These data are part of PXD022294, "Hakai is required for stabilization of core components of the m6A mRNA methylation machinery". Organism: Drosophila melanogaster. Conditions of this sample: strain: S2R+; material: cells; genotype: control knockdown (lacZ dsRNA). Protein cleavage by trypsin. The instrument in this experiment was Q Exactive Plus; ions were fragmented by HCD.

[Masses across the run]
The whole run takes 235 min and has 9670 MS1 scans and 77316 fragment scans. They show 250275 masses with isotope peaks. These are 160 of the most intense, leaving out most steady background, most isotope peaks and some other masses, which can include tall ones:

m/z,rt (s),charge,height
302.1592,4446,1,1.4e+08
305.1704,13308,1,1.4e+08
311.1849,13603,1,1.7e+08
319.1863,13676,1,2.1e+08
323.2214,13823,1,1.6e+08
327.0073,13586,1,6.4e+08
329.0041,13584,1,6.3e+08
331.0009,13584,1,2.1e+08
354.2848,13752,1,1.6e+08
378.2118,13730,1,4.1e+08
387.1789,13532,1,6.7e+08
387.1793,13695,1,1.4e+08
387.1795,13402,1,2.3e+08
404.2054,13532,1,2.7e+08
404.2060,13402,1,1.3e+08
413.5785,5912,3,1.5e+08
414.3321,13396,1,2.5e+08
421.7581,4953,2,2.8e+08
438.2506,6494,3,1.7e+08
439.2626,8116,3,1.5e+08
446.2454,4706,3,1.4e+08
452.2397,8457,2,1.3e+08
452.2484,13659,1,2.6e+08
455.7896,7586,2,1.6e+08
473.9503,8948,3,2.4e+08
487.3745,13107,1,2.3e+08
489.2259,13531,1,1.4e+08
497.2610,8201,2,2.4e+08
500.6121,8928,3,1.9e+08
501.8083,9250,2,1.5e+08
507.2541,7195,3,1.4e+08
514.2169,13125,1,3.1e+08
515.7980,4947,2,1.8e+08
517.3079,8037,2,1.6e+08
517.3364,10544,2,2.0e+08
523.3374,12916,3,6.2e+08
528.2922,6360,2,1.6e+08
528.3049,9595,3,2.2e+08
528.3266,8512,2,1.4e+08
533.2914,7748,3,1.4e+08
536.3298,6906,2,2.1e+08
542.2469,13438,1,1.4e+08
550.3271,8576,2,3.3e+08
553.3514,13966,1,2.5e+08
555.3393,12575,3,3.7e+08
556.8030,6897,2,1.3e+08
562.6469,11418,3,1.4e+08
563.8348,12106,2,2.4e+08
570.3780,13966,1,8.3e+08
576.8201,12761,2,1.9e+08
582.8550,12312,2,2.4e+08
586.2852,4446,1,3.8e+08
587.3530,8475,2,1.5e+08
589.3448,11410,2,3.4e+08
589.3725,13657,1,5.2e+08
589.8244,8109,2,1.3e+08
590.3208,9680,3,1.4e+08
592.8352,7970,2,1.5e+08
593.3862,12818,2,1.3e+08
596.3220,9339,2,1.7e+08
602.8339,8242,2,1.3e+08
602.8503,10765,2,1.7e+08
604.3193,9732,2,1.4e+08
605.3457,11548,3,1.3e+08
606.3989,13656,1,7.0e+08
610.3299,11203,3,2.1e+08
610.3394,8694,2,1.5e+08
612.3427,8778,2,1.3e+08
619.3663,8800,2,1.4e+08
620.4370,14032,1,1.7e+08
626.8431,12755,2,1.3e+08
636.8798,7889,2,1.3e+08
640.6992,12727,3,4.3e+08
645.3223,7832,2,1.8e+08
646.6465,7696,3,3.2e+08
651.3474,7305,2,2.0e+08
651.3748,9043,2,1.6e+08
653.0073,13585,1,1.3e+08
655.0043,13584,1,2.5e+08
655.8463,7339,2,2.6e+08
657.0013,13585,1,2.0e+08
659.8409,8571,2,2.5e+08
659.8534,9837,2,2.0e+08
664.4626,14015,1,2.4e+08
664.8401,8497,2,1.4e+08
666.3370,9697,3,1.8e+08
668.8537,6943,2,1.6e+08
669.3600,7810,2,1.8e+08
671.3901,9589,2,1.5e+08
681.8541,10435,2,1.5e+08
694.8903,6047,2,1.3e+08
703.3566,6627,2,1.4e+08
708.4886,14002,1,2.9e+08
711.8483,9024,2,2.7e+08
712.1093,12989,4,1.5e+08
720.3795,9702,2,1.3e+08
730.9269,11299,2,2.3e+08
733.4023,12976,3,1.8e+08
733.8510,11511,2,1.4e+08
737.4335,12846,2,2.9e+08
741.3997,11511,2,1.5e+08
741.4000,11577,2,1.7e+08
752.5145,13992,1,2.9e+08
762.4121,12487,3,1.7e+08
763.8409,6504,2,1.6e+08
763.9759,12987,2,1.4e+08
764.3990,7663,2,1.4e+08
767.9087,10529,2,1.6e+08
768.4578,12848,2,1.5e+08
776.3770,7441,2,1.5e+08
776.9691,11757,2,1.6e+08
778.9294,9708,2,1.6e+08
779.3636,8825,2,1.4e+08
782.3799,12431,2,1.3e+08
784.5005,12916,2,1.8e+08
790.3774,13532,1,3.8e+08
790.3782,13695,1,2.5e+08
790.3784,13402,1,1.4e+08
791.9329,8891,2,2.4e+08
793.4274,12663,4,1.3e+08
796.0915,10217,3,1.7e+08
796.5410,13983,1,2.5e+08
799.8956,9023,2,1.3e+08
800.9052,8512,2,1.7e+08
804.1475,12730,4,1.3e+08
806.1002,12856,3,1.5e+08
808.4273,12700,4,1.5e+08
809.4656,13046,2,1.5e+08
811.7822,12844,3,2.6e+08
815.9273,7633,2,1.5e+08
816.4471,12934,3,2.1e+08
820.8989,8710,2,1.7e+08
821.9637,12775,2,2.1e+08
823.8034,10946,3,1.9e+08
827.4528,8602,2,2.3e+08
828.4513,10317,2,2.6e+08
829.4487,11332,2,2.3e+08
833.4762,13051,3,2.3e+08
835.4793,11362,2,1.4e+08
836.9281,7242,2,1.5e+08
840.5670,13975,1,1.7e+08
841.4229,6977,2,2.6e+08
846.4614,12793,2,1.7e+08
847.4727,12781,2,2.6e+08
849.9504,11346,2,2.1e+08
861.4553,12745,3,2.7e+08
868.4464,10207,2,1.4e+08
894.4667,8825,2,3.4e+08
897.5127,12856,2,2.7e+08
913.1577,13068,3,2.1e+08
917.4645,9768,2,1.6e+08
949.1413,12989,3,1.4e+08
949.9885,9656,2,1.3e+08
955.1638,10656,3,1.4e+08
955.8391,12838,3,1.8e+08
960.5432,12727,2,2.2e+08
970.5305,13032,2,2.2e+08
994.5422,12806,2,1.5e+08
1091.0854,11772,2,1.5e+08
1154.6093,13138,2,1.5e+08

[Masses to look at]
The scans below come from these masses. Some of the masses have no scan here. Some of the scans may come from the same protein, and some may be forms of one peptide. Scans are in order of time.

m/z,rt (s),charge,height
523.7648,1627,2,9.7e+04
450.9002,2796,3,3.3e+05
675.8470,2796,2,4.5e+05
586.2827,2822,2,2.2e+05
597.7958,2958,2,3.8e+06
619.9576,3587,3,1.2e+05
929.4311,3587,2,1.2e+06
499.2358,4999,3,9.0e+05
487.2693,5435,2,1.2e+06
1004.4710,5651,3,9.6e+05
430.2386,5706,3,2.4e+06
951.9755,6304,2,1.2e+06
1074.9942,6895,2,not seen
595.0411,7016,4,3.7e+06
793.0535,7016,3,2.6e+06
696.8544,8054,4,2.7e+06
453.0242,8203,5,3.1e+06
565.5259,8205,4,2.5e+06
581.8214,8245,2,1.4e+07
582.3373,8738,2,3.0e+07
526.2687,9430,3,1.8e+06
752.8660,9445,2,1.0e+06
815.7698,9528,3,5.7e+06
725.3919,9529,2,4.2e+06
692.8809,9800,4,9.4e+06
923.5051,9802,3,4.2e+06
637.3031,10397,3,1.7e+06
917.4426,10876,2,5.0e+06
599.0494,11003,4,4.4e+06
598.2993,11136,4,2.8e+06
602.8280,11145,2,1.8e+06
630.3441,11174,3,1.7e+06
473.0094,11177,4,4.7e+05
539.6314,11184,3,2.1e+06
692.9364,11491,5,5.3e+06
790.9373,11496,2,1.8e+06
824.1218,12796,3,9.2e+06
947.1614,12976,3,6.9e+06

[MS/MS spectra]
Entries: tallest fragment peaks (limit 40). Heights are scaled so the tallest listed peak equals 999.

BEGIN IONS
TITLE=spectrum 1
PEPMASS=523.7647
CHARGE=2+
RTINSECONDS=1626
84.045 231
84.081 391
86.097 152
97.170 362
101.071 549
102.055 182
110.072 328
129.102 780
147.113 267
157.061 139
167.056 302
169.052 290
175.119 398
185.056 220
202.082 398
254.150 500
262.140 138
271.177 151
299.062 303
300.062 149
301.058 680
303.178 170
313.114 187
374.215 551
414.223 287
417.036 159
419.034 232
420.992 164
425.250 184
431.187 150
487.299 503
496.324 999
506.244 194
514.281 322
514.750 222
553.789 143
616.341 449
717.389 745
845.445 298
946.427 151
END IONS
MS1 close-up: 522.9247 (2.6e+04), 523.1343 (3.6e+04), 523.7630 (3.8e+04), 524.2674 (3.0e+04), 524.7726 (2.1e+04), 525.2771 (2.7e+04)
ID: SNQTELAQR
Confidence: firm
From: Autophagy-related protein 9 (Atg9, A0A0B4KF86)
Annotation: 84.045 (Imm-E-H2O); 86.097 (Imm-L/I); 101.071 (Imm-Q); 102.055 (Imm-E); 175.119 (y1); 185.056 (b2-NH3); 202.082 (b2); 303.178 (y2); 313.114 (b3-NH3); 374.215 (y3); 414.223 (y7-H2O++); 431.187 (b4); 487.299 (y4); 616.341 (y5); 717.389 (y6); 845.445 (y7)

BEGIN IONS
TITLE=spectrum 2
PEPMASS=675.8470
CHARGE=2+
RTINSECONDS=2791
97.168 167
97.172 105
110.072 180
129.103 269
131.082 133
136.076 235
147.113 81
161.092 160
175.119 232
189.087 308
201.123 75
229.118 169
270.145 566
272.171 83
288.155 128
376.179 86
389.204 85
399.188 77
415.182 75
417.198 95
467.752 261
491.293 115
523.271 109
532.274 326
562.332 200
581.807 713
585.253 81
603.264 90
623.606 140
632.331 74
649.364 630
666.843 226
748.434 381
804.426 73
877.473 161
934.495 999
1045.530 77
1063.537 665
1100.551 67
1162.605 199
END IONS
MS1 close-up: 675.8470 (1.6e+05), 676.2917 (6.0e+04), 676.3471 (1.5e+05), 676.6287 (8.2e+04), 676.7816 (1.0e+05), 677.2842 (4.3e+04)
ID: STVEGEVSASTKR
Confidence: firm
From: Uncharacterized protein, isoform B (Dmel\CG9915, A8JV07)
Annotation: 161.092 (a2); 175.119 (y1); 189.087 (b2); 201.123 (internal-TV); 229.118 (internal-VE); 270.145 (b3-H2O); 288.155 (b3); 389.204 (a4); 399.188 (b4-H2O); 415.182 (internal-VEGE); 417.198 (b4); 467.752 (y9++); 491.293 (y4); 523.271 (y10-H2O++); 532.274 (y10++); 562.332 (y5); 581.807 (y11++); 585.253 (b6-H2O); 603.264 (b6); 632.331 (y12++); 649.364 (y6); 666.843 (parent-H2O++); 748.434 (y7); 877.473 (y8); 934.495 (y9); 1045.530 (y10-H2O); 1063.537 (y10); 1162.605 (y11)

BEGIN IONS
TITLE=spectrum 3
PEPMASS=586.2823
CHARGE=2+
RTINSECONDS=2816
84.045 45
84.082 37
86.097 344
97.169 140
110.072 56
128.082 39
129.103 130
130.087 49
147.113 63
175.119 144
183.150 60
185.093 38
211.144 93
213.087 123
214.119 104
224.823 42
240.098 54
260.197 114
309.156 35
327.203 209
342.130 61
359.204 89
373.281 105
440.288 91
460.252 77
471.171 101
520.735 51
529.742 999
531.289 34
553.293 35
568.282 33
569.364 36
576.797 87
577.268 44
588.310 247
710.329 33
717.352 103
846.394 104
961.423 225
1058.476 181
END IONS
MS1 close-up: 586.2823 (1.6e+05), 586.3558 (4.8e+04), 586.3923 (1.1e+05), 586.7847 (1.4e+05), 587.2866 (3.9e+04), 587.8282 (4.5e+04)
ID: IPDEEGATPSR
Confidence: firm
From: RNA polymerase II subunit A C-terminal domain phosphatase (Fcp1, Q8MQY2)
Annotation: 84.045 (Imm-E-H2O); 86.097 (Imm-L/I); 175.119 (y1); 183.150 (a2); 185.093 (internal-PS); 211.144 (b2); 213.087 (internal-PD); 342.130 (internal-PDE); 359.204 (y3); 460.252 (y4); 471.171 (internal-PDEE); 520.735 (y10-H2O++); 529.742 (y10++); 531.289 (y5); 588.310 (y6); 717.352 (y7); 846.394 (y8); 961.423 (y9); 1058.476 (y10)

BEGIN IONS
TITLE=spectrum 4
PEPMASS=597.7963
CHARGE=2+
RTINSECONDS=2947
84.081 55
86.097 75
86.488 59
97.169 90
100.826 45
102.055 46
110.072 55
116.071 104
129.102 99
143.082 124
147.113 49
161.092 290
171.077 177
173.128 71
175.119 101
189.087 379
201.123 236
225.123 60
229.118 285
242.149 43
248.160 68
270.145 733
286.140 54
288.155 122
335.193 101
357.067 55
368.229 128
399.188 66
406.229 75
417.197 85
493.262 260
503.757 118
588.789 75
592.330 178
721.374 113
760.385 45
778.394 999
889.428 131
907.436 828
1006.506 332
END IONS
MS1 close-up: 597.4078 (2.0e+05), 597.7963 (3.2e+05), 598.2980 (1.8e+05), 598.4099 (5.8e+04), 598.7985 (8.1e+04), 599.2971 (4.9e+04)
Compared with scan 2, this peptide measures about 156.10 Da lighter. The peaks in common include scan 2's b2, b3 and b4. Shifted by that mass: scan 2's y4 to 335.193 (y3 here), y5 to 406.229 (y4 here), y6 to 493.262 (y5 here), y7 to 592.330 (y6 here), y8 to 721.374 (y7 here).
ID: STVEGEVSASTK
Confidence: firm
From: Uncharacterized protein, isoform B (Dmel\CG9915, A8JV07)
Annotation: 84.081 (Imm-K-NH3); 102.055 (Imm-E); 129.102 (y1-H2O); 147.113 (y1); 161.092 (a2); 171.077 (b2-H2O); 173.128 (internal-TV-CO); 189.087 (b2); 201.123 (internal-TV); 229.118 (internal-VE); 248.160 (y2); 270.145 (b3-H2O); 286.140 (internal-VEG); 288.155 (b3); 335.193 (y3); 399.188 (b4-H2O); 406.229 (y4); 417.197 (b4); 493.262 (y5); 503.757 (y10++); 588.789 (parent-H2O++); 592.330 (y6); 721.374 (y7); 760.385 (y8-H2O); 778.394 (y8); 889.428 (y9-H2O); 907.436 (y9); 1006.506 (y10)

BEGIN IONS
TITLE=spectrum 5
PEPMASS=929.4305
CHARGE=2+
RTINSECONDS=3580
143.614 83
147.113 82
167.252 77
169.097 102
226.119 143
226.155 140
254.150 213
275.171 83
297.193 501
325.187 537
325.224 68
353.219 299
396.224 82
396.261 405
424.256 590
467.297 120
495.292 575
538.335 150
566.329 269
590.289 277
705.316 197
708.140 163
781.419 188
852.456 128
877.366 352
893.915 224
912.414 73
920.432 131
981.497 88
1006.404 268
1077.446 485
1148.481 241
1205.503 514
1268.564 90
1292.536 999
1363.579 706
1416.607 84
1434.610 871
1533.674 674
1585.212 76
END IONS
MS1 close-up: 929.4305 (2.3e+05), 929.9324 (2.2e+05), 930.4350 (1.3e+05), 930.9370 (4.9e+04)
ID: APGVVAASGAAEGDDGGGGSGAK
Confidence: firm
From: RNA polymerase II subunit A C-terminal domain phosphatase (Fcp1, Q8MQY2)
Annotation: 147.113 (y1); 169.097 (b2); 226.119 (b3); 254.150 (internal-PGV); 275.171 (y3); 297.193 (a4); 325.187 (b4); 353.219 (internal-PGVV); 396.261 (a5); 424.256 (b5); 467.297 (a6); 495.292 (b6); 538.335 (a7); 566.329 (b7); 590.289 (y8); 705.316 (y9); 781.419 (b10); 852.456 (b11); 877.366 (y11); 893.915 (y22++); 920.432 (parent-H2O++); 981.497 (b12); 1006.404 (y12); 1077.446 (y13); 1148.481 (y14); 1205.503 (y15); 1268.564 (b15); 1292.536 (y16); 1363.579 (y17); 1416.607 (y18-H2O); 1434.610 (y18); 1533.674 (y19)

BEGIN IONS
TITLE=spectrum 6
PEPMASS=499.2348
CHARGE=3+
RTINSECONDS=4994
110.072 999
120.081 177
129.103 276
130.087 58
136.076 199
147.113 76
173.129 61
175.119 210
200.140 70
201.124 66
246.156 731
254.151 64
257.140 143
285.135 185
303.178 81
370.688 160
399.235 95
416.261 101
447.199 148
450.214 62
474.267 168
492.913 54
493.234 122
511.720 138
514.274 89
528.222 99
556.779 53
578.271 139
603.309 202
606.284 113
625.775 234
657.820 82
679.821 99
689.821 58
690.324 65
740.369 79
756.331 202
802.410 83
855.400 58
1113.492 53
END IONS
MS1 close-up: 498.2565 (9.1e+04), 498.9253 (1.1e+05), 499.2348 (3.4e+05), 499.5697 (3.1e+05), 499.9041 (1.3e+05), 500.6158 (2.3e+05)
ID: HFNELDHELDAR
Confidence: firm
From: Autophagy-related protein 9 (Atg9, A0A0B4KF86)
Annotation: 110.072 (Imm-H); 120.081 (Imm-F); 175.119 (y1); 246.156 (y2); 257.140 (a2); 285.135 (b2); 370.688 (y6++); 447.199 (b7++); 474.267 (y4); 493.234 (parent-H2O+++); 511.720 (b8++); 528.222 (b4); 603.309 (y5); 606.284 (y10++); 625.775 (b10++); 679.821 (y11++); 740.369 (y6); 756.331 (b6); 855.400 (y7)

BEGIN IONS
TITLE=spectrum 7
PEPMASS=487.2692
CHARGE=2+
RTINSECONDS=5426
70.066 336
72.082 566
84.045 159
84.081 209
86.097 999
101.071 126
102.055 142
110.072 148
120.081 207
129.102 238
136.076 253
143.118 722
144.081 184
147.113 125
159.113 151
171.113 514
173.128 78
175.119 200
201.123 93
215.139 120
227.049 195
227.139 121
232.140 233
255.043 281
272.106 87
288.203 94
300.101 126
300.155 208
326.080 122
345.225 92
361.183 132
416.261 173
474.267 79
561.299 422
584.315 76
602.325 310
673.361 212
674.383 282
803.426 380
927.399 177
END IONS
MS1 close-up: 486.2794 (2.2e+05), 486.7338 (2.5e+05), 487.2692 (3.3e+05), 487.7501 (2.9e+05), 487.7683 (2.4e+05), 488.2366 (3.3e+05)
ID: AVEISIEGR
Confidence: firm
From: Uncharacterized protein, isoform B (Dmel\CG9915, A8JV07)
Annotation: 72.082 (Imm-V); 84.045 (Imm-E-H2O); 86.097 (Imm-L/I); 102.055 (Imm-E); 143.118 (a2); 171.113 (b2); 173.128 (internal-IS-CO); 175.119 (y1); 201.123 (internal-IS); 232.140 (y2); 300.155 (b3); 361.183 (y3); 474.267 (y4); 561.299 (y5); 674.383 (y6); 803.426 (y7)

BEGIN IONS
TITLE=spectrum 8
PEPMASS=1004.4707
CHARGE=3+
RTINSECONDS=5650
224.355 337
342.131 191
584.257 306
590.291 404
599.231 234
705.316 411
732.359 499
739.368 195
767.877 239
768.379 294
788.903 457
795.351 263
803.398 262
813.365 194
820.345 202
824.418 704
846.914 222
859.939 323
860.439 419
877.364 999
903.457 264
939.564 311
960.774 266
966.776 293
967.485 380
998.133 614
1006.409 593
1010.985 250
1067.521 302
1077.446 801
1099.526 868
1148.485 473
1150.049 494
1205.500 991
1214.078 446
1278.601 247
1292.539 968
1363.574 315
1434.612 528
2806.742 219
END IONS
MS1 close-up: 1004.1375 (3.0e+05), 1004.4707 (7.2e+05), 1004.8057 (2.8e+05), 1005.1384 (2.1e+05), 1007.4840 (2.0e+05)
ID: IPDEEGATPSRAPGVVAASGAAEGDDGGGGSGAK with an M+1 precursor
Confidence: good
From: RNA polymerase II subunit A C-terminal domain phosphatase (Fcp1, Q8MQY2)
Annotation: 342.131 (internal-PDE); 584.257 (b5); 590.291 (y8); 599.231 (internal-PDEEGA); 705.316 (y9); 739.368 (b15++); 788.903 (b16++); 795.351 (b8-H2O); 813.365 (b8); 820.345 (y10); 824.418 (b17++); 859.939 (b18++); 860.439 (b18++ iso1); 877.364 (y11); 903.457 (b19++); 967.485 (b21++); 998.133 (parent-H2O+++); 1006.409 (y12); 1067.521 (b23++); 1077.446 (y13); 1099.526 (y26++); 1148.485 (y14); 1150.049 (y27++); 1205.500 (y15); 1214.078 (y29++); 1278.601 (y30++); 1292.539 (y16); 1363.574 (y17); 1434.612 (y18)

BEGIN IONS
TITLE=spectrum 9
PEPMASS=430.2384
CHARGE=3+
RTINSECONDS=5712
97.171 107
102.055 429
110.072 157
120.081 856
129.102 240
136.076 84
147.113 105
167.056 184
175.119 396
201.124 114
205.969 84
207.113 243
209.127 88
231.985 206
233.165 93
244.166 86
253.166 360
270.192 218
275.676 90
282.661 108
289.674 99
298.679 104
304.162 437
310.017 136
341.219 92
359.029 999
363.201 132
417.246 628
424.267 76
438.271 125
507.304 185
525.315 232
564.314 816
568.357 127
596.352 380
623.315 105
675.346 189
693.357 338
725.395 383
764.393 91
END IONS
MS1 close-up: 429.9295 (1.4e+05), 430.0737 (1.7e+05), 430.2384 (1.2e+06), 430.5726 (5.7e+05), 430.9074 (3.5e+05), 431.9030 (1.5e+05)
ID: LRPGTAEFLER
Confidence: firm
From: RNA polymerase II subunit A C-terminal domain phosphatase (Fcp1, Q8MQY2)
Annotation: 102.055 (Imm-E); 120.081 (Imm-F); 175.119 (y1); 209.127 (y3++); 253.166 (b2-NH3); 270.192 (b2); 282.661 (y4++); 289.674 (b6-H2O++); 298.679 (b6++); 304.162 (y2); 363.201 (b7++); 417.246 (y3); 424.267 (b4); 507.304 (b5-H2O); 525.315 (b5); 564.314 (y4); 568.357 (a6); 596.352 (b6); 675.346 (y5-H2O); 693.357 (y5); 725.395 (b7); 764.393 (y6)

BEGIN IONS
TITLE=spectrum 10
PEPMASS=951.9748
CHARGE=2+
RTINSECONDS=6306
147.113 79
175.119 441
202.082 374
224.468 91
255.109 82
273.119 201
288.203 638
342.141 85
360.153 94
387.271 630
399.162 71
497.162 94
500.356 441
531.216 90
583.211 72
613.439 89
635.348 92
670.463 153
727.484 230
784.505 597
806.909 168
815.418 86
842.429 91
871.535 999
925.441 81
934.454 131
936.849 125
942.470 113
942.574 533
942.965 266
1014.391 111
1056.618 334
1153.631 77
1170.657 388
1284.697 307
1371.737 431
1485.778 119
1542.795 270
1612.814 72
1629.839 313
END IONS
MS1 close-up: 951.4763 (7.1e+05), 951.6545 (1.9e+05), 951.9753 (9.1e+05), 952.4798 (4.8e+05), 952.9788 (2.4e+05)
ID: NSASGNSNNNASGGGIIVLR with an M+1 precursor
Confidence: firm
From: RNA polymerase II subunit A C-terminal domain phosphatase (Fcp1, Q8MQY2)
Annotation: 175.119 (y1); 202.082 (b2); 255.109 (b3-H2O); 273.119 (b3); 288.203 (y2); 342.141 (b4-H2O); 360.153 (b4); 387.271 (y3); 399.162 (b5-H2O); 500.356 (y4); 531.216 (b6); 613.439 (y5); 670.463 (y6); 727.484 (y7); 784.505 (y8); 806.909 (y17-NH3++); 815.418 (y17++); 842.429 (y18-NH3++); 871.535 (y9); 942.470 (parent-H2O++); 942.574 (y10); 942.965 (parent-NH3++); 1014.391 (b11-NH3); 1056.618 (y11); 1153.631 (y12-NH3); 1170.657 (y12); 1284.697 (y13); 1371.737 (y14); 1485.778 (y15); 1542.795 (y16); 1612.814 (y17-NH3); 1629.839 (y17)

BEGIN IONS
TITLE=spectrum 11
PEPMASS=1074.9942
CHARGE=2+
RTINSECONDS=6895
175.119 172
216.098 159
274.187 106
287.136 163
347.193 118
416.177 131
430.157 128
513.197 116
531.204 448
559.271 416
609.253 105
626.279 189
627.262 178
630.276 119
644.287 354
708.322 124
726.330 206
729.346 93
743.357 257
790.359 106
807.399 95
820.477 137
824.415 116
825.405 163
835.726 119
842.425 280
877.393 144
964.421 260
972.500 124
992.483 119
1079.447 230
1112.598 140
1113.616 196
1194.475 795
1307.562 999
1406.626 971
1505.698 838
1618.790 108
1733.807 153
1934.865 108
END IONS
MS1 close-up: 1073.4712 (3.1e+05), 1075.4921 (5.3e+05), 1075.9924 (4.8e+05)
ID: TNAEDIVVIDDSSSGSPDAEK
Confidence: firm
From: RNA polymerase II subunit A C-terminal domain phosphatase (Fcp1, Q8MQY2)
Annotation: 216.098 (b2); 287.136 (b3); 347.193 (y3); 416.177 (b4); 430.157 (internal-NAED); 513.197 (b5-H2O); 531.204 (b5); 559.271 (y5); 626.279 (b6-H2O); 627.262 (b6-NH3); 644.287 (b6); 726.330 (b7-NH3); 743.357 (b7); 790.359 (y8); 824.415 (b8-H2O); 825.405 (b8-NH3); 842.425 (b8); 877.393 (y9); 964.421 (y10); 1079.447 (y11); 1194.475 (y12); 1307.562 (y13); 1406.626 (y14); 1505.698 (y15); 1618.790 (y16); 1733.807 (y17)

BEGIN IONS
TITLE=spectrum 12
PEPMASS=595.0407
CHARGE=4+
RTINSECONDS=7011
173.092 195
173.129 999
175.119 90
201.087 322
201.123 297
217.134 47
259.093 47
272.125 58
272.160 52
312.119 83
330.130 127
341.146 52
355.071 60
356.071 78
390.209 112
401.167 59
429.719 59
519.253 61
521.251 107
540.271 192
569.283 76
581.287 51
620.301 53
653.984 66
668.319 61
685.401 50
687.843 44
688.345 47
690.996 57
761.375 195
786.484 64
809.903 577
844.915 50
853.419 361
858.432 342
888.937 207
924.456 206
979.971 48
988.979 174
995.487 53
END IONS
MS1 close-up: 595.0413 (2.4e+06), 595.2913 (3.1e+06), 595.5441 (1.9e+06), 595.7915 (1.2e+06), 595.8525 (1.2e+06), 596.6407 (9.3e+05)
ID: SLAEEAASPFLEHHPSTGQGPSK
Confidence: firm
From: Autophagy-related protein 9 (Atg9, A0A0B4KF86)
Annotation: 173.092 (internal-AE-CO); 173.129 (a2); 201.087 (internal-AE); 201.123 (b2); 259.093 (internal-EE); 272.125 (internal-EAA); 272.160 (b3); 312.119 (internal-AEE-H2O); 330.130 (internal-AEE); 401.167 (internal-AEEA); 429.719 (y9++); 540.271 (y15+++); 569.283 (y16+++); 687.843 (y13++); 688.345 (y13++ iso1); 761.375 (y8); 809.903 (y15++); 853.419 (y16++); 858.432 (y9); 888.937 (y17++); 924.456 (y18++); 979.971 (y19-H2O++); 988.979 (y19++); 995.487 (y10)

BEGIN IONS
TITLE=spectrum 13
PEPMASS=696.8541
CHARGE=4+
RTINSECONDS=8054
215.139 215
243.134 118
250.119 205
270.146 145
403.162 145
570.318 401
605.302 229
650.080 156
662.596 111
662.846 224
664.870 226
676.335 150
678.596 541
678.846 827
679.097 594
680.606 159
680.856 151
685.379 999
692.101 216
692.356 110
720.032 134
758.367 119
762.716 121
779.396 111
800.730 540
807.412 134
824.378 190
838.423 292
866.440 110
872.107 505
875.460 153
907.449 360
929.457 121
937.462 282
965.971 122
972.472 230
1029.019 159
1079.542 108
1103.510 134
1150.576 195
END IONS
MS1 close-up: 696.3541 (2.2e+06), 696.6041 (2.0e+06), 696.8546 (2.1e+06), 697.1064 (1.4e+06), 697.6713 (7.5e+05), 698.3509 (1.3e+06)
ID: APTLNQTLSNEDKM[+15.9949]LRPGDPGWVAR with an M+2 precursor
Confidence: fair
Other candidates: APTLNQTLSNEDKMLRP[+15.9949]GDPGWVAR with an M+2 precursor [speculative]
Positional isomers that this scan does not fully resolve.
From: Uncharacterized protein, isoform B (Dmel\CG9915, A8JV07)
Annotation, assuming the first: 270.146 (b3); 678.596 (y24++++); 678.846 (y24++++ iso1); 679.097 (y24++++ iso2); 685.379 (y6); 692.101 (parent-NH3++++); 692.356 (parent-NH3++++ iso1); 720.032 (y19+++); 762.716 (y20+++); 800.730 (y21+++); 807.412 (y14++); 838.423 (y22+++); 872.107 (y23+++); 937.462 (y9-NH3); 972.472 (y17++); 1029.019 (y18++); 1079.542 (y19++)

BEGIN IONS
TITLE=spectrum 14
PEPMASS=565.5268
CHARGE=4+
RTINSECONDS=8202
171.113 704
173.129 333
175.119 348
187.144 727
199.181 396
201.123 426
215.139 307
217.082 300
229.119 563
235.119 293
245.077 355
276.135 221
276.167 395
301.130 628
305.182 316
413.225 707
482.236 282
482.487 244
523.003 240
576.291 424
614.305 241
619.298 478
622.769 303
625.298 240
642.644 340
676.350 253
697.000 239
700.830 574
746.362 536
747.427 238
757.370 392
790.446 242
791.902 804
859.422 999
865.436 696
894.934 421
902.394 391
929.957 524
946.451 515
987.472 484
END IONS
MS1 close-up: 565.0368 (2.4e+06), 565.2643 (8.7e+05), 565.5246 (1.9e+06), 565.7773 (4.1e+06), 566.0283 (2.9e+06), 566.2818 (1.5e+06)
ID: GIYHFQLYGPHSPWYHTR
Confidence: firm
From: RNA polymerase II subunit A C-terminal domain phosphatase (Fcp1, Q8MQY2)
Annotation: 171.113 (b2); 175.119 (y1); 235.119 (internal-PH); 276.135 (internal-FQ); 276.167 (y2); 301.130 (internal-YH); 413.225 (y3); 482.236 (y15++++); 482.487 (y15++++ iso1); 523.003 (y16++++); 576.291 (y4); 619.298 (y10++); 642.644 (y15+++); 697.000 (y16+++); 746.362 (b6); 757.370 (y12++); 859.422 (y6); 894.934 (y14++); 946.451 (y7)

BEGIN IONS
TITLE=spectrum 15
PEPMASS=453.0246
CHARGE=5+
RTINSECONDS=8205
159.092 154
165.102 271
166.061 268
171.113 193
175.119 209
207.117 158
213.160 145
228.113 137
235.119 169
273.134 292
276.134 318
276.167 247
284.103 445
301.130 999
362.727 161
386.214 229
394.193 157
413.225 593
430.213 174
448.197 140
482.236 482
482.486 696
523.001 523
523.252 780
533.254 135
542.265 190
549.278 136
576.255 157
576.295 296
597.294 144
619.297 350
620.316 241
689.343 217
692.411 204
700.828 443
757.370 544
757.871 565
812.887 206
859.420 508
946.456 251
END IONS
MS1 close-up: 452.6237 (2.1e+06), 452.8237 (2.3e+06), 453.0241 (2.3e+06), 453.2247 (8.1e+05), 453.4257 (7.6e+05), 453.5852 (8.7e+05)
ID: GIYHFQLYGPHSPWYHTR with an M+2 precursor
Confidence: firm
From: RNA polymerase II subunit A C-terminal domain phosphatase (Fcp1, Q8MQY2)
Annotation: 159.092 (Imm-W); 171.113 (b2); 175.119 (y1); 207.117 (y3++); 276.167 (y2); 394.193 (y9+++); 413.225 (y3); 430.213 (y6++); 448.197 (internal-YHF); 533.254 (y8-H2O++); 542.265 (y8++); 576.255 (internal-YHFQ); 576.295 (y4); 619.297 (y10++); 757.370 (y12++); 757.871 (y12++ iso1); 812.887 (y13-NH3++); 859.420 (y6); 946.456 (y7)

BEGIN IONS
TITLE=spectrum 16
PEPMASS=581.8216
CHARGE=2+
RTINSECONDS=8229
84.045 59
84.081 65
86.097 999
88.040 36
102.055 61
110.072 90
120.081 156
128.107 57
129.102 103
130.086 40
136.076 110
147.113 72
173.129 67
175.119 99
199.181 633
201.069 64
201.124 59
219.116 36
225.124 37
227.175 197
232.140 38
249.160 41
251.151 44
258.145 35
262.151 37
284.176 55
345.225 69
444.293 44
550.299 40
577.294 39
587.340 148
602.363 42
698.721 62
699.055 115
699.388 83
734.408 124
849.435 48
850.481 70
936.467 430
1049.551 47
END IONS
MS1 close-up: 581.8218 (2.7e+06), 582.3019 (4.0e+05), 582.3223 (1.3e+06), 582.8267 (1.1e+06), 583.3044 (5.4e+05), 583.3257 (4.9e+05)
ID: LLSDFPTIEK
Confidence: firm
From: Uncharacterized protein, isoform B (Dmel\CG9915, A8JV07)
Annotation: 84.045 (Imm-E-H2O); 84.081 (Imm-K-NH3); 86.097 (Imm-L/I); 88.040 (Imm-D); 102.055 (Imm-E); 120.081 (Imm-F); 129.102 (y1-H2O); 130.086 (y1-NH3); 147.113 (y1); 173.129 (internal-LS-CO); 199.181 (a2); 201.124 (internal-LS); 227.175 (b2); 258.145 (y2-H2O); 587.340 (y5); 734.408 (y6); 849.435 (y7); 936.467 (y8); 1049.551 (y9)
Further peaks fit a co-eluting peptide: HLEGLEDC[+125.0477]DGTVLGR [z=3] - 175.119 (y1); 232.140 (y2); 251.151 (b2); 345.225 (y3); 444.293 (y4); 550.299 (b5); 602.363 (y6)

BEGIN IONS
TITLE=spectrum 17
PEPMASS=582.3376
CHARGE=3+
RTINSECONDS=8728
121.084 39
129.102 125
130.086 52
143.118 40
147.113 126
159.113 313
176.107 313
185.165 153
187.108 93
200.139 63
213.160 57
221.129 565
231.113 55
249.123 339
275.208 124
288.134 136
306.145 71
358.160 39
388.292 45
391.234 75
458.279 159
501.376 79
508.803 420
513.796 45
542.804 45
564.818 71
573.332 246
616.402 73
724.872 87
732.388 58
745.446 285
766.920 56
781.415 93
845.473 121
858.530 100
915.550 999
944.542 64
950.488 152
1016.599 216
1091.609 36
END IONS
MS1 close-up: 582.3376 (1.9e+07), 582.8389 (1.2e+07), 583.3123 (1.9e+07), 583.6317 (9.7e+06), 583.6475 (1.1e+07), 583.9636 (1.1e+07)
ID: no confident match
Seems to contain ions of: FTGLEDLLKK [z=2] - 147.113 (y1); 249.123 (b2); 275.208 (y2); 306.145 (b3); 388.292 (y3); 501.376 (y4); 616.402 (y5); 745.446 (y6); 858.530 (y7); 915.550 (y8); 1016.599 (y9)

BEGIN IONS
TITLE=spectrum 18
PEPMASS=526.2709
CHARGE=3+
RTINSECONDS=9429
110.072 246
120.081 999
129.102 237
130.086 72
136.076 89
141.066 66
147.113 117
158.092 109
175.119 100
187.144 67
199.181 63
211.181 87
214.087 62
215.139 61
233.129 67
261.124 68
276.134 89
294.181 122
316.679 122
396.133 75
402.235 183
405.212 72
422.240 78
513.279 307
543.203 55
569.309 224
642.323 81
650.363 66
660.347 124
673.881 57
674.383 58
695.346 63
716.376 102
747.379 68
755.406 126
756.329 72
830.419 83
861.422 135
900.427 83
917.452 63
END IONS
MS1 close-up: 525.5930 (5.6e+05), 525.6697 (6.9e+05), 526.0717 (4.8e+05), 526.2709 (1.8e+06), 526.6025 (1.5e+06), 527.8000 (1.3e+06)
ID: VRQEFSNFFQFK
Confidence: firm
From: Autophagy-related protein 9 (Atg9, A0A0B4KF86)
Annotation: 120.081 (b2-NH3++); 129.102 (y1-H2O); 130.086 (y1-NH3); 147.113 (y1); 276.134 (internal-FQ); 294.181 (y2); 405.212 (y3-NH3); 422.240 (y3); 513.279 (b4); 569.309 (y4); 660.347 (b5); 716.376 (y5); 747.379 (b6); 830.419 (y6); 861.422 (b7); 900.427 (y7-NH3); 917.452 (y7)

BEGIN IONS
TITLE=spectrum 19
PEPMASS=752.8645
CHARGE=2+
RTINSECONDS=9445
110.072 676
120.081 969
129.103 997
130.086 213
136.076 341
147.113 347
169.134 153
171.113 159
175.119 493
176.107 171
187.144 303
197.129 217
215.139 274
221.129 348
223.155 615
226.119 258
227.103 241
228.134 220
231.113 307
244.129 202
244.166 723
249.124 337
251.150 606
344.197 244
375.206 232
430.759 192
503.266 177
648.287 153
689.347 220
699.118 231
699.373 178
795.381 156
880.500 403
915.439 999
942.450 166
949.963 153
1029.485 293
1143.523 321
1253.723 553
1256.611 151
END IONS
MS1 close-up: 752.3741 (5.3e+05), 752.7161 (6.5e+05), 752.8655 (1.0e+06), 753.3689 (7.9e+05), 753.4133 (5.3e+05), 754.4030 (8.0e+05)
ID: FTLNNPEWQMPK
Confidence: firm
From: Autophagy-related protein 9 (Atg9, A0A0B4KF86)
Annotation: 120.081 (Imm-F); 129.103 (y1-H2O); 130.086 (y1-NH3); 147.113 (y1); 187.144 (internal-TL-CO); 197.129 (internal-TL-H2O); 215.139 (internal-TL); 221.129 (a2); 227.103 (internal-PE); 228.134 (internal-LN); 231.113 (b2-H2O); 244.166 (y2); 249.124 (b2); 344.197 (b3-H2O); 375.206 (y3); 503.266 (y4); 689.347 (y5); 915.439 (y7); 1029.485 (y8); 1143.523 (y9); 1256.611 (y10)

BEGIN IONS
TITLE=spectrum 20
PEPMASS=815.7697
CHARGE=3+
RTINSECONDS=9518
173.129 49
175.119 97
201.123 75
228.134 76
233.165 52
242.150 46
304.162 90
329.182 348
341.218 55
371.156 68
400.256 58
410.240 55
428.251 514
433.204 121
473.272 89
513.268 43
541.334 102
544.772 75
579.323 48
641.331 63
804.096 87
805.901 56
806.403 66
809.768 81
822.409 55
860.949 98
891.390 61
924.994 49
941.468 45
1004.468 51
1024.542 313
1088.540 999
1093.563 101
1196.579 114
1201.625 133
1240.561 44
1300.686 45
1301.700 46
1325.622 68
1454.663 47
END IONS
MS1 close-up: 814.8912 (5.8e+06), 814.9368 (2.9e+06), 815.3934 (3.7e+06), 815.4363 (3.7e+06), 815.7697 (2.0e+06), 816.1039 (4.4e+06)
ID: not identified
Seems to contain ions of: SLQVIPLADEM[+15.9949]LQR [z=2] - 175.119 (y1); 201.123 (b2); 329.182 (b3); 428.251 (b4); 541.334 (b5); 1088.540 (y9); 1201.625 (y10); 1300.686 (y11)

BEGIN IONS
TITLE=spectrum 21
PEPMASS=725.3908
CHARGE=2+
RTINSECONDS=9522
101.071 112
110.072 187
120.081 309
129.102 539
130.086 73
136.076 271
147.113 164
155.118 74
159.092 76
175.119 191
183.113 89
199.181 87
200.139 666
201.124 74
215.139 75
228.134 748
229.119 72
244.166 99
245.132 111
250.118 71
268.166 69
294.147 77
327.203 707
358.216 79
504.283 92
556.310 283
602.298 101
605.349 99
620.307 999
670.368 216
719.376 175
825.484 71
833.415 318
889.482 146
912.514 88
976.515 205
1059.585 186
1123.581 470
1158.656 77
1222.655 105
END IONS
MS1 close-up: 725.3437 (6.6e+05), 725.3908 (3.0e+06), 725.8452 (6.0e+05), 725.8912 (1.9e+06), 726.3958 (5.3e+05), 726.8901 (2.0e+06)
ID: NLVFSGLVPTQM[+15.9949]K
Confidence: firm
From: RNA polymerase II subunit A C-terminal domain phosphatase (Fcp1, Q8MQY2)
Annotation: 101.071 (Imm-Q); 120.081 (Imm-F); 129.102 (y1-H2O); 130.086 (y1-NH3); 147.113 (y1); 200.139 (a2); 228.134 (b2); 294.147 (y2); 327.203 (b3); 556.310 (y5-CH4SO); 602.298 (y5-H2O); 620.307 (y5); 719.376 (y6); 825.484 (y8-CH4SO); 889.482 (y8); 912.514 (y9-CH4SO); 976.515 (y9); 1059.585 (y10-CH4SO); 1123.581 (y10); 1158.656 (y11-CH4SO); 1222.655 (y11)

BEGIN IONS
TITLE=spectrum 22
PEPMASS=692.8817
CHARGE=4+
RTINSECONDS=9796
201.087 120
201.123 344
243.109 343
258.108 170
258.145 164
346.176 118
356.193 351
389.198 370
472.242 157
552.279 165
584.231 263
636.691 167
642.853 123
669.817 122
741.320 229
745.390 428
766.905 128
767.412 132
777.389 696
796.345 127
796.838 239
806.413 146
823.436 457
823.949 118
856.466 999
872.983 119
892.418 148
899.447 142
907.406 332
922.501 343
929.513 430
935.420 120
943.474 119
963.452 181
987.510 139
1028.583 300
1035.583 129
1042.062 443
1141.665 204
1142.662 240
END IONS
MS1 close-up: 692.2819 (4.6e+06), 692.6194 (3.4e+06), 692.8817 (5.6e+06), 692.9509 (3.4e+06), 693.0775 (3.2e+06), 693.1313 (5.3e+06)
ID: SLGAEVKPNIDKEITHLVAVNAGTYK with an M+1 precursor
Confidence: good
From: RNA polymerase II subunit A C-terminal domain phosphatase (Fcp1, Q8MQY2)
Annotation: 201.123 (b2); 243.109 (internal-NAG); 258.108 (internal-GAE); 258.145 (b3); 356.193 (internal-AVNA); 823.436 (y8); 856.466 (y24+++); 922.501 (y9); 1035.583 (y10); 1042.062 (y19++)

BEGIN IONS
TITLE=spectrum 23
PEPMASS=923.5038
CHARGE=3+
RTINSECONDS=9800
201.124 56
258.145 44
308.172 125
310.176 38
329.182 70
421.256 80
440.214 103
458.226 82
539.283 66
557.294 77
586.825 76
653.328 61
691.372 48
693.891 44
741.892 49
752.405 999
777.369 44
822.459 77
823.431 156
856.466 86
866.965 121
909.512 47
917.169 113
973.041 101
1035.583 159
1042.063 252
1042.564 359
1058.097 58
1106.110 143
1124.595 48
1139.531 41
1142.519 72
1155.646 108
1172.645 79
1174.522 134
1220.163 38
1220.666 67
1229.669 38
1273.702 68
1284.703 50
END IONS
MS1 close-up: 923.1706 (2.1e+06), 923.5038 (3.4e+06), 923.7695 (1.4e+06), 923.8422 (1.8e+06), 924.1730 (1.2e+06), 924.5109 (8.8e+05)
ID: SLGAEVKPNIDKEITHLVAVNAGTYK with an M+1 precursor
Confidence: firm
From: RNA polymerase II subunit A C-terminal domain phosphatase (Fcp1, Q8MQY2)
Annotation: 201.124 (b2); 258.145 (b3); 310.176 (y2); 329.182 (b4); 421.256 (internal-HLVA); 440.214 (b5-H2O); 458.226 (b5); 539.283 (y5); 557.294 (b6); 586.825 (y11++); 653.328 (y6); 691.372 (b13++); 693.891 (y13++); 822.459 (y15++); 823.431 (y8); 856.466 (y24+++); 866.965 (b16++); 917.169 (parent-H2O+++); 973.041 (b18++); 1035.583 (y10); 1042.063 (y19++); 1042.564 (y19++ iso1); 1058.097 (b20++); 1106.110 (y20++); 1124.595 (b11); 1155.646 (y21++); 1172.645 (y11); 1220.163 (y22++); 1220.666 (b24-H2O++); 1229.669 (b24++); 1273.702 (y12)

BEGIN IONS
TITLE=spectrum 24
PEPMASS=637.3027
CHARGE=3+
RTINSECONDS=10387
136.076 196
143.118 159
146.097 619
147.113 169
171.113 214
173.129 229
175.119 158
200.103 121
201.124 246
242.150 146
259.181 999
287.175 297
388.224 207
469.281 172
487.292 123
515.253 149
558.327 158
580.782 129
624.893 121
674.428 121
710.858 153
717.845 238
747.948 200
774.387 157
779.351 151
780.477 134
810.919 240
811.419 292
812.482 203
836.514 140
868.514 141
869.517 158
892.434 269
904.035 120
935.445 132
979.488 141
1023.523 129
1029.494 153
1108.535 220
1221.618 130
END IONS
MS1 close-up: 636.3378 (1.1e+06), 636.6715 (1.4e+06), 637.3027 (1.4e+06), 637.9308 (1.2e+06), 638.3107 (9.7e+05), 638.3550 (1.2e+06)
ID: M[+15.9949]SQLYELHIC[+125.0477]TFGAR
Confidence: good
From: RNA polymerase II subunit A C-terminal domain phosphatase (Fcp1, Q8MQY2)
Annotation: 136.076 (Imm-Y); 175.119 (y1); 515.253 (y8++); 717.845 (y11++); 774.387 (y12++); 779.351 (y6); 892.434 (y7); 1029.494 (y8)

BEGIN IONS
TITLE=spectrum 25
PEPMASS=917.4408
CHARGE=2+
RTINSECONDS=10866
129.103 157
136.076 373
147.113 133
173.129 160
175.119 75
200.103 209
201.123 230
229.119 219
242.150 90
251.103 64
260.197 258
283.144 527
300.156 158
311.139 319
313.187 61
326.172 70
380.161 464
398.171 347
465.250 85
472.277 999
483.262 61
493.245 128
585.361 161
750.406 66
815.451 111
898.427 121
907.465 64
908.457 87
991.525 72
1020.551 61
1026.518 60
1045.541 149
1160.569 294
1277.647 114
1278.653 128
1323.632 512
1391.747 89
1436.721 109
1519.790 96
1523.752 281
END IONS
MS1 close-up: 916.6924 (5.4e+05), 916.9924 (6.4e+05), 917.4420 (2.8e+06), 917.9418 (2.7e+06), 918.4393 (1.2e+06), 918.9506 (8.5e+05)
ID: FYSIYDETTEIPDLK
Confidence: firm
From: RNA polymerase II subunit A C-terminal domain phosphatase (Fcp1, Q8MQY2)
Annotation: 129.103 (y1-H2O); 136.076 (Imm-Y); 147.113 (y1); 173.129 (internal-SI-CO); 201.123 (internal-SI); 229.119 (internal-DL); 251.103 (internal-YS); 260.197 (y2); 283.144 (a2); 311.139 (b2); 326.172 (internal-IPD); 380.161 (b3-H2O); 398.171 (b3); 472.277 (y4); 493.245 (b4-H2O); 585.361 (y5); 815.451 (y7); 1045.541 (y9); 1160.569 (y10); 1323.632 (y11); 1436.721 (y12); 1523.752 (y13)

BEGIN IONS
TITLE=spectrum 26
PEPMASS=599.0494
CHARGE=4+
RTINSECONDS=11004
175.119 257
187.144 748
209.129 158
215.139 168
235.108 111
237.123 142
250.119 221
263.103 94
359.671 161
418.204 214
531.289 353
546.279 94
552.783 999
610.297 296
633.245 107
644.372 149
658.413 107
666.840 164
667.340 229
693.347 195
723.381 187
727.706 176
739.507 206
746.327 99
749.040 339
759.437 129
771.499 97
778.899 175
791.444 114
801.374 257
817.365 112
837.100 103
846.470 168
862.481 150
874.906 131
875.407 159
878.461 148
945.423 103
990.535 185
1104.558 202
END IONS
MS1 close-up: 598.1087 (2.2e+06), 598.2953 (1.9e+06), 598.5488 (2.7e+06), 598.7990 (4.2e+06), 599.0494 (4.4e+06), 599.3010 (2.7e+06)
ID: NYAHM[+15.9949]IAQLLDPEGKFFSHR with an M+3 precursor
Confidence: good
From: RNA polymerase II subunit A C-terminal domain phosphatase (Fcp1, Q8MQY2)
Annotation: 175.119 (y1); 235.108 (internal-YA); 250.119 (a2); 546.279 (y4); 552.783 (y9++); 610.297 (y10++); 633.245 (b5); 666.840 (y11++); 667.340 (y11++ iso1); 693.347 (y5); 723.381 (y12++); 746.327 (b6); 778.899 (y13-NH3++); 817.365 (b7); 878.461 (y7); 945.423 (b8); 1104.558 (y9)

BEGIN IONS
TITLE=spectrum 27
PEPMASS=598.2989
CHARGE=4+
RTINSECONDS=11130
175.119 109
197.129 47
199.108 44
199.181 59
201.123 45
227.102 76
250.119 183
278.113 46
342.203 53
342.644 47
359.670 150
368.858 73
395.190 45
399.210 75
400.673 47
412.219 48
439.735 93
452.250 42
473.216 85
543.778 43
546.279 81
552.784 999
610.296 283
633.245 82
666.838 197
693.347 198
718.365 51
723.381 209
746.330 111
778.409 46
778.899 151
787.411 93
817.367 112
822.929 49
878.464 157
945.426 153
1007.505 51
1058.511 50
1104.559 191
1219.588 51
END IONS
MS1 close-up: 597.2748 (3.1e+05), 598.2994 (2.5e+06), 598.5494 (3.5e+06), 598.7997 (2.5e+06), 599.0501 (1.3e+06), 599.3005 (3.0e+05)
ID: NYAHM[+15.9949]IAQLLDPEGKFFSHR
Confidence: firm
From: RNA polymerase II subunit A C-terminal domain phosphatase (Fcp1, Q8MQY2)
Annotation: 175.119 (y1); 199.108 (internal-PE-CO); 227.102 (internal-PE); 250.119 (a2); 278.113 (b2); 342.203 (internal-LLD); 368.858 (y9+++); 399.210 (y3); 400.673 (b7-NH3++); 412.219 (internal-PEGK); 439.735 (y7++); 473.216 (b8++); 543.778 (y9-H2O++); 546.279 (y4); 552.784 (y9++); 610.296 (y10++); 633.245 (b5); 666.838 (y11++); 693.347 (y5); 723.381 (y12++); 746.330 (b6); 778.409 (y13-H2O++); 778.899 (y13-NH3++); 787.411 (y13++); 817.367 (b7); 822.929 (y14++); 878.464 (y7); 945.426 (b8); 1007.505 (y8); 1058.511 (b9); 1104.559 (y9); 1219.588 (y10)

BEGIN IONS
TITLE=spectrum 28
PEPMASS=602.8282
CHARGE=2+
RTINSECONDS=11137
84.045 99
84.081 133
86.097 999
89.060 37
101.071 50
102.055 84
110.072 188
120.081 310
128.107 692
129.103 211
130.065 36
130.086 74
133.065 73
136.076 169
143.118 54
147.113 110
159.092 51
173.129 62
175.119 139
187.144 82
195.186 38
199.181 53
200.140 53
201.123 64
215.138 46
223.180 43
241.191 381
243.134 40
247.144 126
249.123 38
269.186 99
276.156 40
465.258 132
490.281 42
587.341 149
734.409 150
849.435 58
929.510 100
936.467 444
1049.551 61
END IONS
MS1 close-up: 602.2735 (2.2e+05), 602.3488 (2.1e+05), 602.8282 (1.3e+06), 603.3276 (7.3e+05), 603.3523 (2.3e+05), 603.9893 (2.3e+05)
Compared with scan 16, this peptide measures about 42.01 Da heavier. The peaks in common include scan 16's y1, y5, y6, y7, y8 and y9. Shifted by that mass: that scan's b2 to 269.186.
ID: [+42.0106]-LLSDFPTIEK
Confidence: good
From: Uncharacterized protein, isoform B (Dmel\CG9915, A8JV07)
Annotation: 84.045 (Imm-E-H2O); 84.081 (Imm-K-NH3); 86.097 (Imm-L/I); 102.055 (Imm-E); 120.081 (Imm-F); 128.107 (a1); 129.103 (y1-H2O); 130.086 (y1-NH3); 147.113 (y1); 173.129 (internal-LS-CO); 187.144 (internal-TI-CO); 201.123 (internal-LS); 215.138 (internal-TI); 241.191 (a2); 243.134 (internal-IE); 269.186 (b2); 276.156 (y2); 587.341 (y5); 734.409 (y6); 849.435 (y7); 936.467 (y8); 1049.551 (y9)

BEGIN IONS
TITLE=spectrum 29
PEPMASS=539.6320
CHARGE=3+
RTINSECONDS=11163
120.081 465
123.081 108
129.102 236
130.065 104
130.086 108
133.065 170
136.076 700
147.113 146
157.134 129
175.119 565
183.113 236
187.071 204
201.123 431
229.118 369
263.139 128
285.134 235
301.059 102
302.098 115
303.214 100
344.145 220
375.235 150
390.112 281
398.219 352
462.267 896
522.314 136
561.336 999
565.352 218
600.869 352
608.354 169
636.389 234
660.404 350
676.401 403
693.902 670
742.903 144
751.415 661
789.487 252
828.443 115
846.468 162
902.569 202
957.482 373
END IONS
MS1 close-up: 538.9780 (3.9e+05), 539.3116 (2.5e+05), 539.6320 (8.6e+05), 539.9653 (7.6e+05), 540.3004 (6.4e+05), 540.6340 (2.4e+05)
ID: FHIPLYGEVVSLSR
Confidence: firm
From: Autophagy-related protein 9 (Atg9, A0A0B4KF86)
Annotation: 120.081 (Imm-F); 136.076 (Imm-Y); 175.119 (y1); 183.113 (internal-SL-H2O); 187.071 (internal-GE); 201.123 (internal-SL); 229.118 (internal-EV); 285.134 (b2); 375.235 (y3); 398.219 (b3); 462.267 (y4); 561.336 (y5); 608.354 (b5); 660.404 (y6); 828.443 (b7); 846.468 (y8); 957.482 (b8)

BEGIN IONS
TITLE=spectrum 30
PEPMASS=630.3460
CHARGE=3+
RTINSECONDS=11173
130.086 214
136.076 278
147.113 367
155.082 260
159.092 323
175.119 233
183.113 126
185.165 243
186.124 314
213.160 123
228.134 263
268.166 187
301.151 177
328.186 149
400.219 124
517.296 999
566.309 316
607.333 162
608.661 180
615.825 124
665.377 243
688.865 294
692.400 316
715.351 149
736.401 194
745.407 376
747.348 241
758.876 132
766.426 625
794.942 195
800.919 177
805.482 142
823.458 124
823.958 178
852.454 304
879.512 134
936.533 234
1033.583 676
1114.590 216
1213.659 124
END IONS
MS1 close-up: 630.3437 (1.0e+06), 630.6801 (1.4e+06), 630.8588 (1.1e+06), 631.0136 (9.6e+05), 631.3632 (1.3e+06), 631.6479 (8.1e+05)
ID: GKDVLYVGDHIFGDILK
Confidence: firm
From: GM12308p (CG32549-RA, D0IQG9)
Annotation: 130.086 (y1-NH3); 136.076 (Imm-Y); 147.113 (y1); 186.124 (b2); 301.151 (b3); 328.186 (internal-DVL); 400.219 (b4); 607.333 (y11++); 688.865 (y12++); 692.400 (y6); 736.401 (y13-H2O++); 745.407 (y13++); 758.876 (b14++); 794.942 (y14++); 805.482 (y7); 852.454 (y15++); 1114.590 (y10); 1213.659 (y11)
Further peaks fit a co-eluting peptide: LNPGITVFFPR [z=2] - 175.119 (y1); 228.134 (b2); 566.309 (y4); 665.377 (y5); 766.426 (y6); 879.512 (y7); 936.533 (y8); 1033.583 (y9)

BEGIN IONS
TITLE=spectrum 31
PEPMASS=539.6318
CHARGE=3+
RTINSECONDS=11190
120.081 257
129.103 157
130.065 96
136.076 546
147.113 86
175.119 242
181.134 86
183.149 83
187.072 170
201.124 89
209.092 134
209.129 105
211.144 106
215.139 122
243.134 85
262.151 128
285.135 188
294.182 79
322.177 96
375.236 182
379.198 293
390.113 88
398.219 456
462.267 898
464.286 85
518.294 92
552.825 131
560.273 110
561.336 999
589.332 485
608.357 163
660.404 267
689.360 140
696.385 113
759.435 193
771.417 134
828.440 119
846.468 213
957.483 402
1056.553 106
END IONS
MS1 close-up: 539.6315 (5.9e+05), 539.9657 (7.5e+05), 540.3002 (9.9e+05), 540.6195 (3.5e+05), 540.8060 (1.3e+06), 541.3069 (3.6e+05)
Same precursor as scan 29 and at about the same time. Recurring here: that scan's b7, b8, y1, y3, y4, y5, y6 and y8.
ID: FHIPLYGEVVSLSR
Confidence: firm
From: Autophagy-related protein 9 (Atg9, A0A0B4KF86)
Annotation: 120.081 (Imm-F); 136.076 (Imm-Y); 175.119 (y1); 183.149 (internal-IP-CO); 187.072 (internal-GE); 201.124 (internal-SL); 211.144 (internal-IP); 262.151 (y2); 285.135 (b2); 375.236 (y3); 398.219 (b3); 462.267 (y4); 560.273 (internal-PLYGE); 561.336 (y5); 608.357 (b5); 660.404 (y6); 771.417 (b6); 828.440 (b7); 846.468 (y8); 957.483 (b8); 1056.553 (b9)

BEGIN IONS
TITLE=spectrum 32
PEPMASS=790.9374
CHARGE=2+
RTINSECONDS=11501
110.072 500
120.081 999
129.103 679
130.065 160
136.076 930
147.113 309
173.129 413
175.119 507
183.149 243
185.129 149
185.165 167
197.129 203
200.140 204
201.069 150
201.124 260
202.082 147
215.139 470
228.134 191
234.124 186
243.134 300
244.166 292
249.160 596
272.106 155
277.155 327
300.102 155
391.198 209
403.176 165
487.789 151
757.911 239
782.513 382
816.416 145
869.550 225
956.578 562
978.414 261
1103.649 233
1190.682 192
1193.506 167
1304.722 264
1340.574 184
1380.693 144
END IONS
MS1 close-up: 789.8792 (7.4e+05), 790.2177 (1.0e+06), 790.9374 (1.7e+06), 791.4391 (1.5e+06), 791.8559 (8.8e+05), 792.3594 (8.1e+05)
ID: YLNSFSSPLAAVIAK
Confidence: firm
From: Autophagy-related protein 9 (Atg9, A0A0B4KF86)
Annotation: 120.081 (Imm-F); 129.103 (y1-H2O); 136.076 (Imm-Y); 147.113 (y1); 185.129 (internal-LA); 200.140 (y2-H2O); 201.124 (y2-NH3); 202.082 (internal-NS); 228.134 (internal-LN); 249.160 (a2); 277.155 (b2); 391.198 (b3); 782.513 (y8); 869.550 (y9); 956.578 (y10); 1103.649 (y11); 1190.682 (y12); 1304.722 (y13)

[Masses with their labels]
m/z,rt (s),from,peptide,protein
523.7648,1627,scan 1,SNQTELAQR,Atg9
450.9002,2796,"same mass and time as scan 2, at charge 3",STVEGEVSASTKR,"Uncharacterized protein, isoform B (A8JV07)"
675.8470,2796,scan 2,STVEGEVSASTKR,"Uncharacterized protein, isoform B (A8JV07)"
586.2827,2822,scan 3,IPDEEGATPSR,Fcp1
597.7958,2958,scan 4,STVEGEVSASTK,"Uncharacterized protein, isoform B (A8JV07)"
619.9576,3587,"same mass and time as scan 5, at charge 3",APGVVAASGAAEGDDGGGGSGAK,Fcp1
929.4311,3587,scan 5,APGVVAASGAAEGDDGGGGSGAK,Fcp1
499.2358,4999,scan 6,HFNELDHELDAR,Atg9
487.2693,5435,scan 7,AVEISIEGR,"Uncharacterized protein, isoform B (A8JV07)"
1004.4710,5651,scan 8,IPDEEGATPSRAPGVVAASGAAEGDDGGGGSGAK with an M+1 precursor,Fcp1
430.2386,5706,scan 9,LRPGTAEFLER,Fcp1
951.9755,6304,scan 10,NSASGNSNNNASGGGIIVLR with an M+1 precursor,Fcp1
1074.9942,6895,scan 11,TNAEDIVVIDDSSSGSPDAEK,Fcp1
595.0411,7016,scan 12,SLAEEAASPFLEHHPSTGQGPSK,Atg9
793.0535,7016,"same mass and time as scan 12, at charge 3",SLAEEAASPFLEHHPSTGQGPSK,Atg9
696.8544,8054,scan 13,APTLNQTLSNEDKM[+15.9949]LRPGDPGWVAR with an M+2 precursor (site uncertain),"Uncharacterized protein, isoform B (A8JV07)"
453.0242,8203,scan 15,GIYHFQLYGPHSPWYHTR with an M+2 precursor,Fcp1
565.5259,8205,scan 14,GIYHFQLYGPHSPWYHTR,Fcp1
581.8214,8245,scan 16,LLSDFPTIEK,"Uncharacterized protein, isoform B (A8JV07)"
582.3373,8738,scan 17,no label,-
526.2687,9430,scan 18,VRQEFSNFFQFK,Atg9
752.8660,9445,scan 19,FTLNNPEWQMPK,Atg9
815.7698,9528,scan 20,no label,-
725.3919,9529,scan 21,NLVFSGLVPTQM[+15.9949]K,Fcp1
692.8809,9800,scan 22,SLGAEVKPNIDKEITHLVAVNAGTYK with an M+1 precursor,Fcp1
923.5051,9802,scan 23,SLGAEVKPNIDKEITHLVAVNAGTYK with an M+1 precursor,Fcp1
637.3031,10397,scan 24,M[+15.9949]SQLYELHIC[+125.0477]TFGAR,Fcp1
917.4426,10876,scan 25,FYSIYDETTEIPDLK,Fcp1
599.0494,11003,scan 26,NYAHM[+15.9949]IAQLLDPEGKFFSHR with an M+3 precursor,Fcp1
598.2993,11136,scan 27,NYAHM[+15.9949]IAQLLDPEGKFFSHR,Fcp1
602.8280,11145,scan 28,[+42.0106]-LLSDFPTIEK,"Uncharacterized protein, isoform B (A8JV07)"
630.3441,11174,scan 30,GKDVLYVGDHIFGDILK,GM12308p (D0IQG9)
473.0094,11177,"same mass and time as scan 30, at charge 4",GKDVLYVGDHIFGDILK,GM12308p (D0IQG9)
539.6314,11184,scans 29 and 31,FHIPLYGEVVSLSR,Atg9
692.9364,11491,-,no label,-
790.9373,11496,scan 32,YLNSFSSPLAAVIAK,Atg9
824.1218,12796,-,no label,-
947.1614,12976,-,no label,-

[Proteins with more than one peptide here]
- Scans 1, 6, 12, 18, 19, 29, 31 and 32: 7 peptides of Autophagy-related protein 9 (Atg9, A0A0B4KF86). These scans cover residues 10-32, 277-290, 322-330, 387-398, 409-423, 506-517 and 617-628 of its 852 residues.
- Scans 2, 4, 7, 13, 16 and 28: 5 peptides of Uncharacterized protein, isoform B (Dmel\CG9915, A8JV07). These scans cover residues 641-650, 731-755, 772-784 and 808-816 of its 820 residues.
- Scans 3, 5, 8, 9, 10, 11, 14, 15, 21, 22, 23, 24, 25, 26 and 27: 12 peptides of RNA polymerase II subunit A C-terminal domain phosphatase (Fcp1, Q8MQY2). These scans cover residues 23-76, 248-311, 468-488, 582-596, 611-623 and 635-660 of its 896 residues.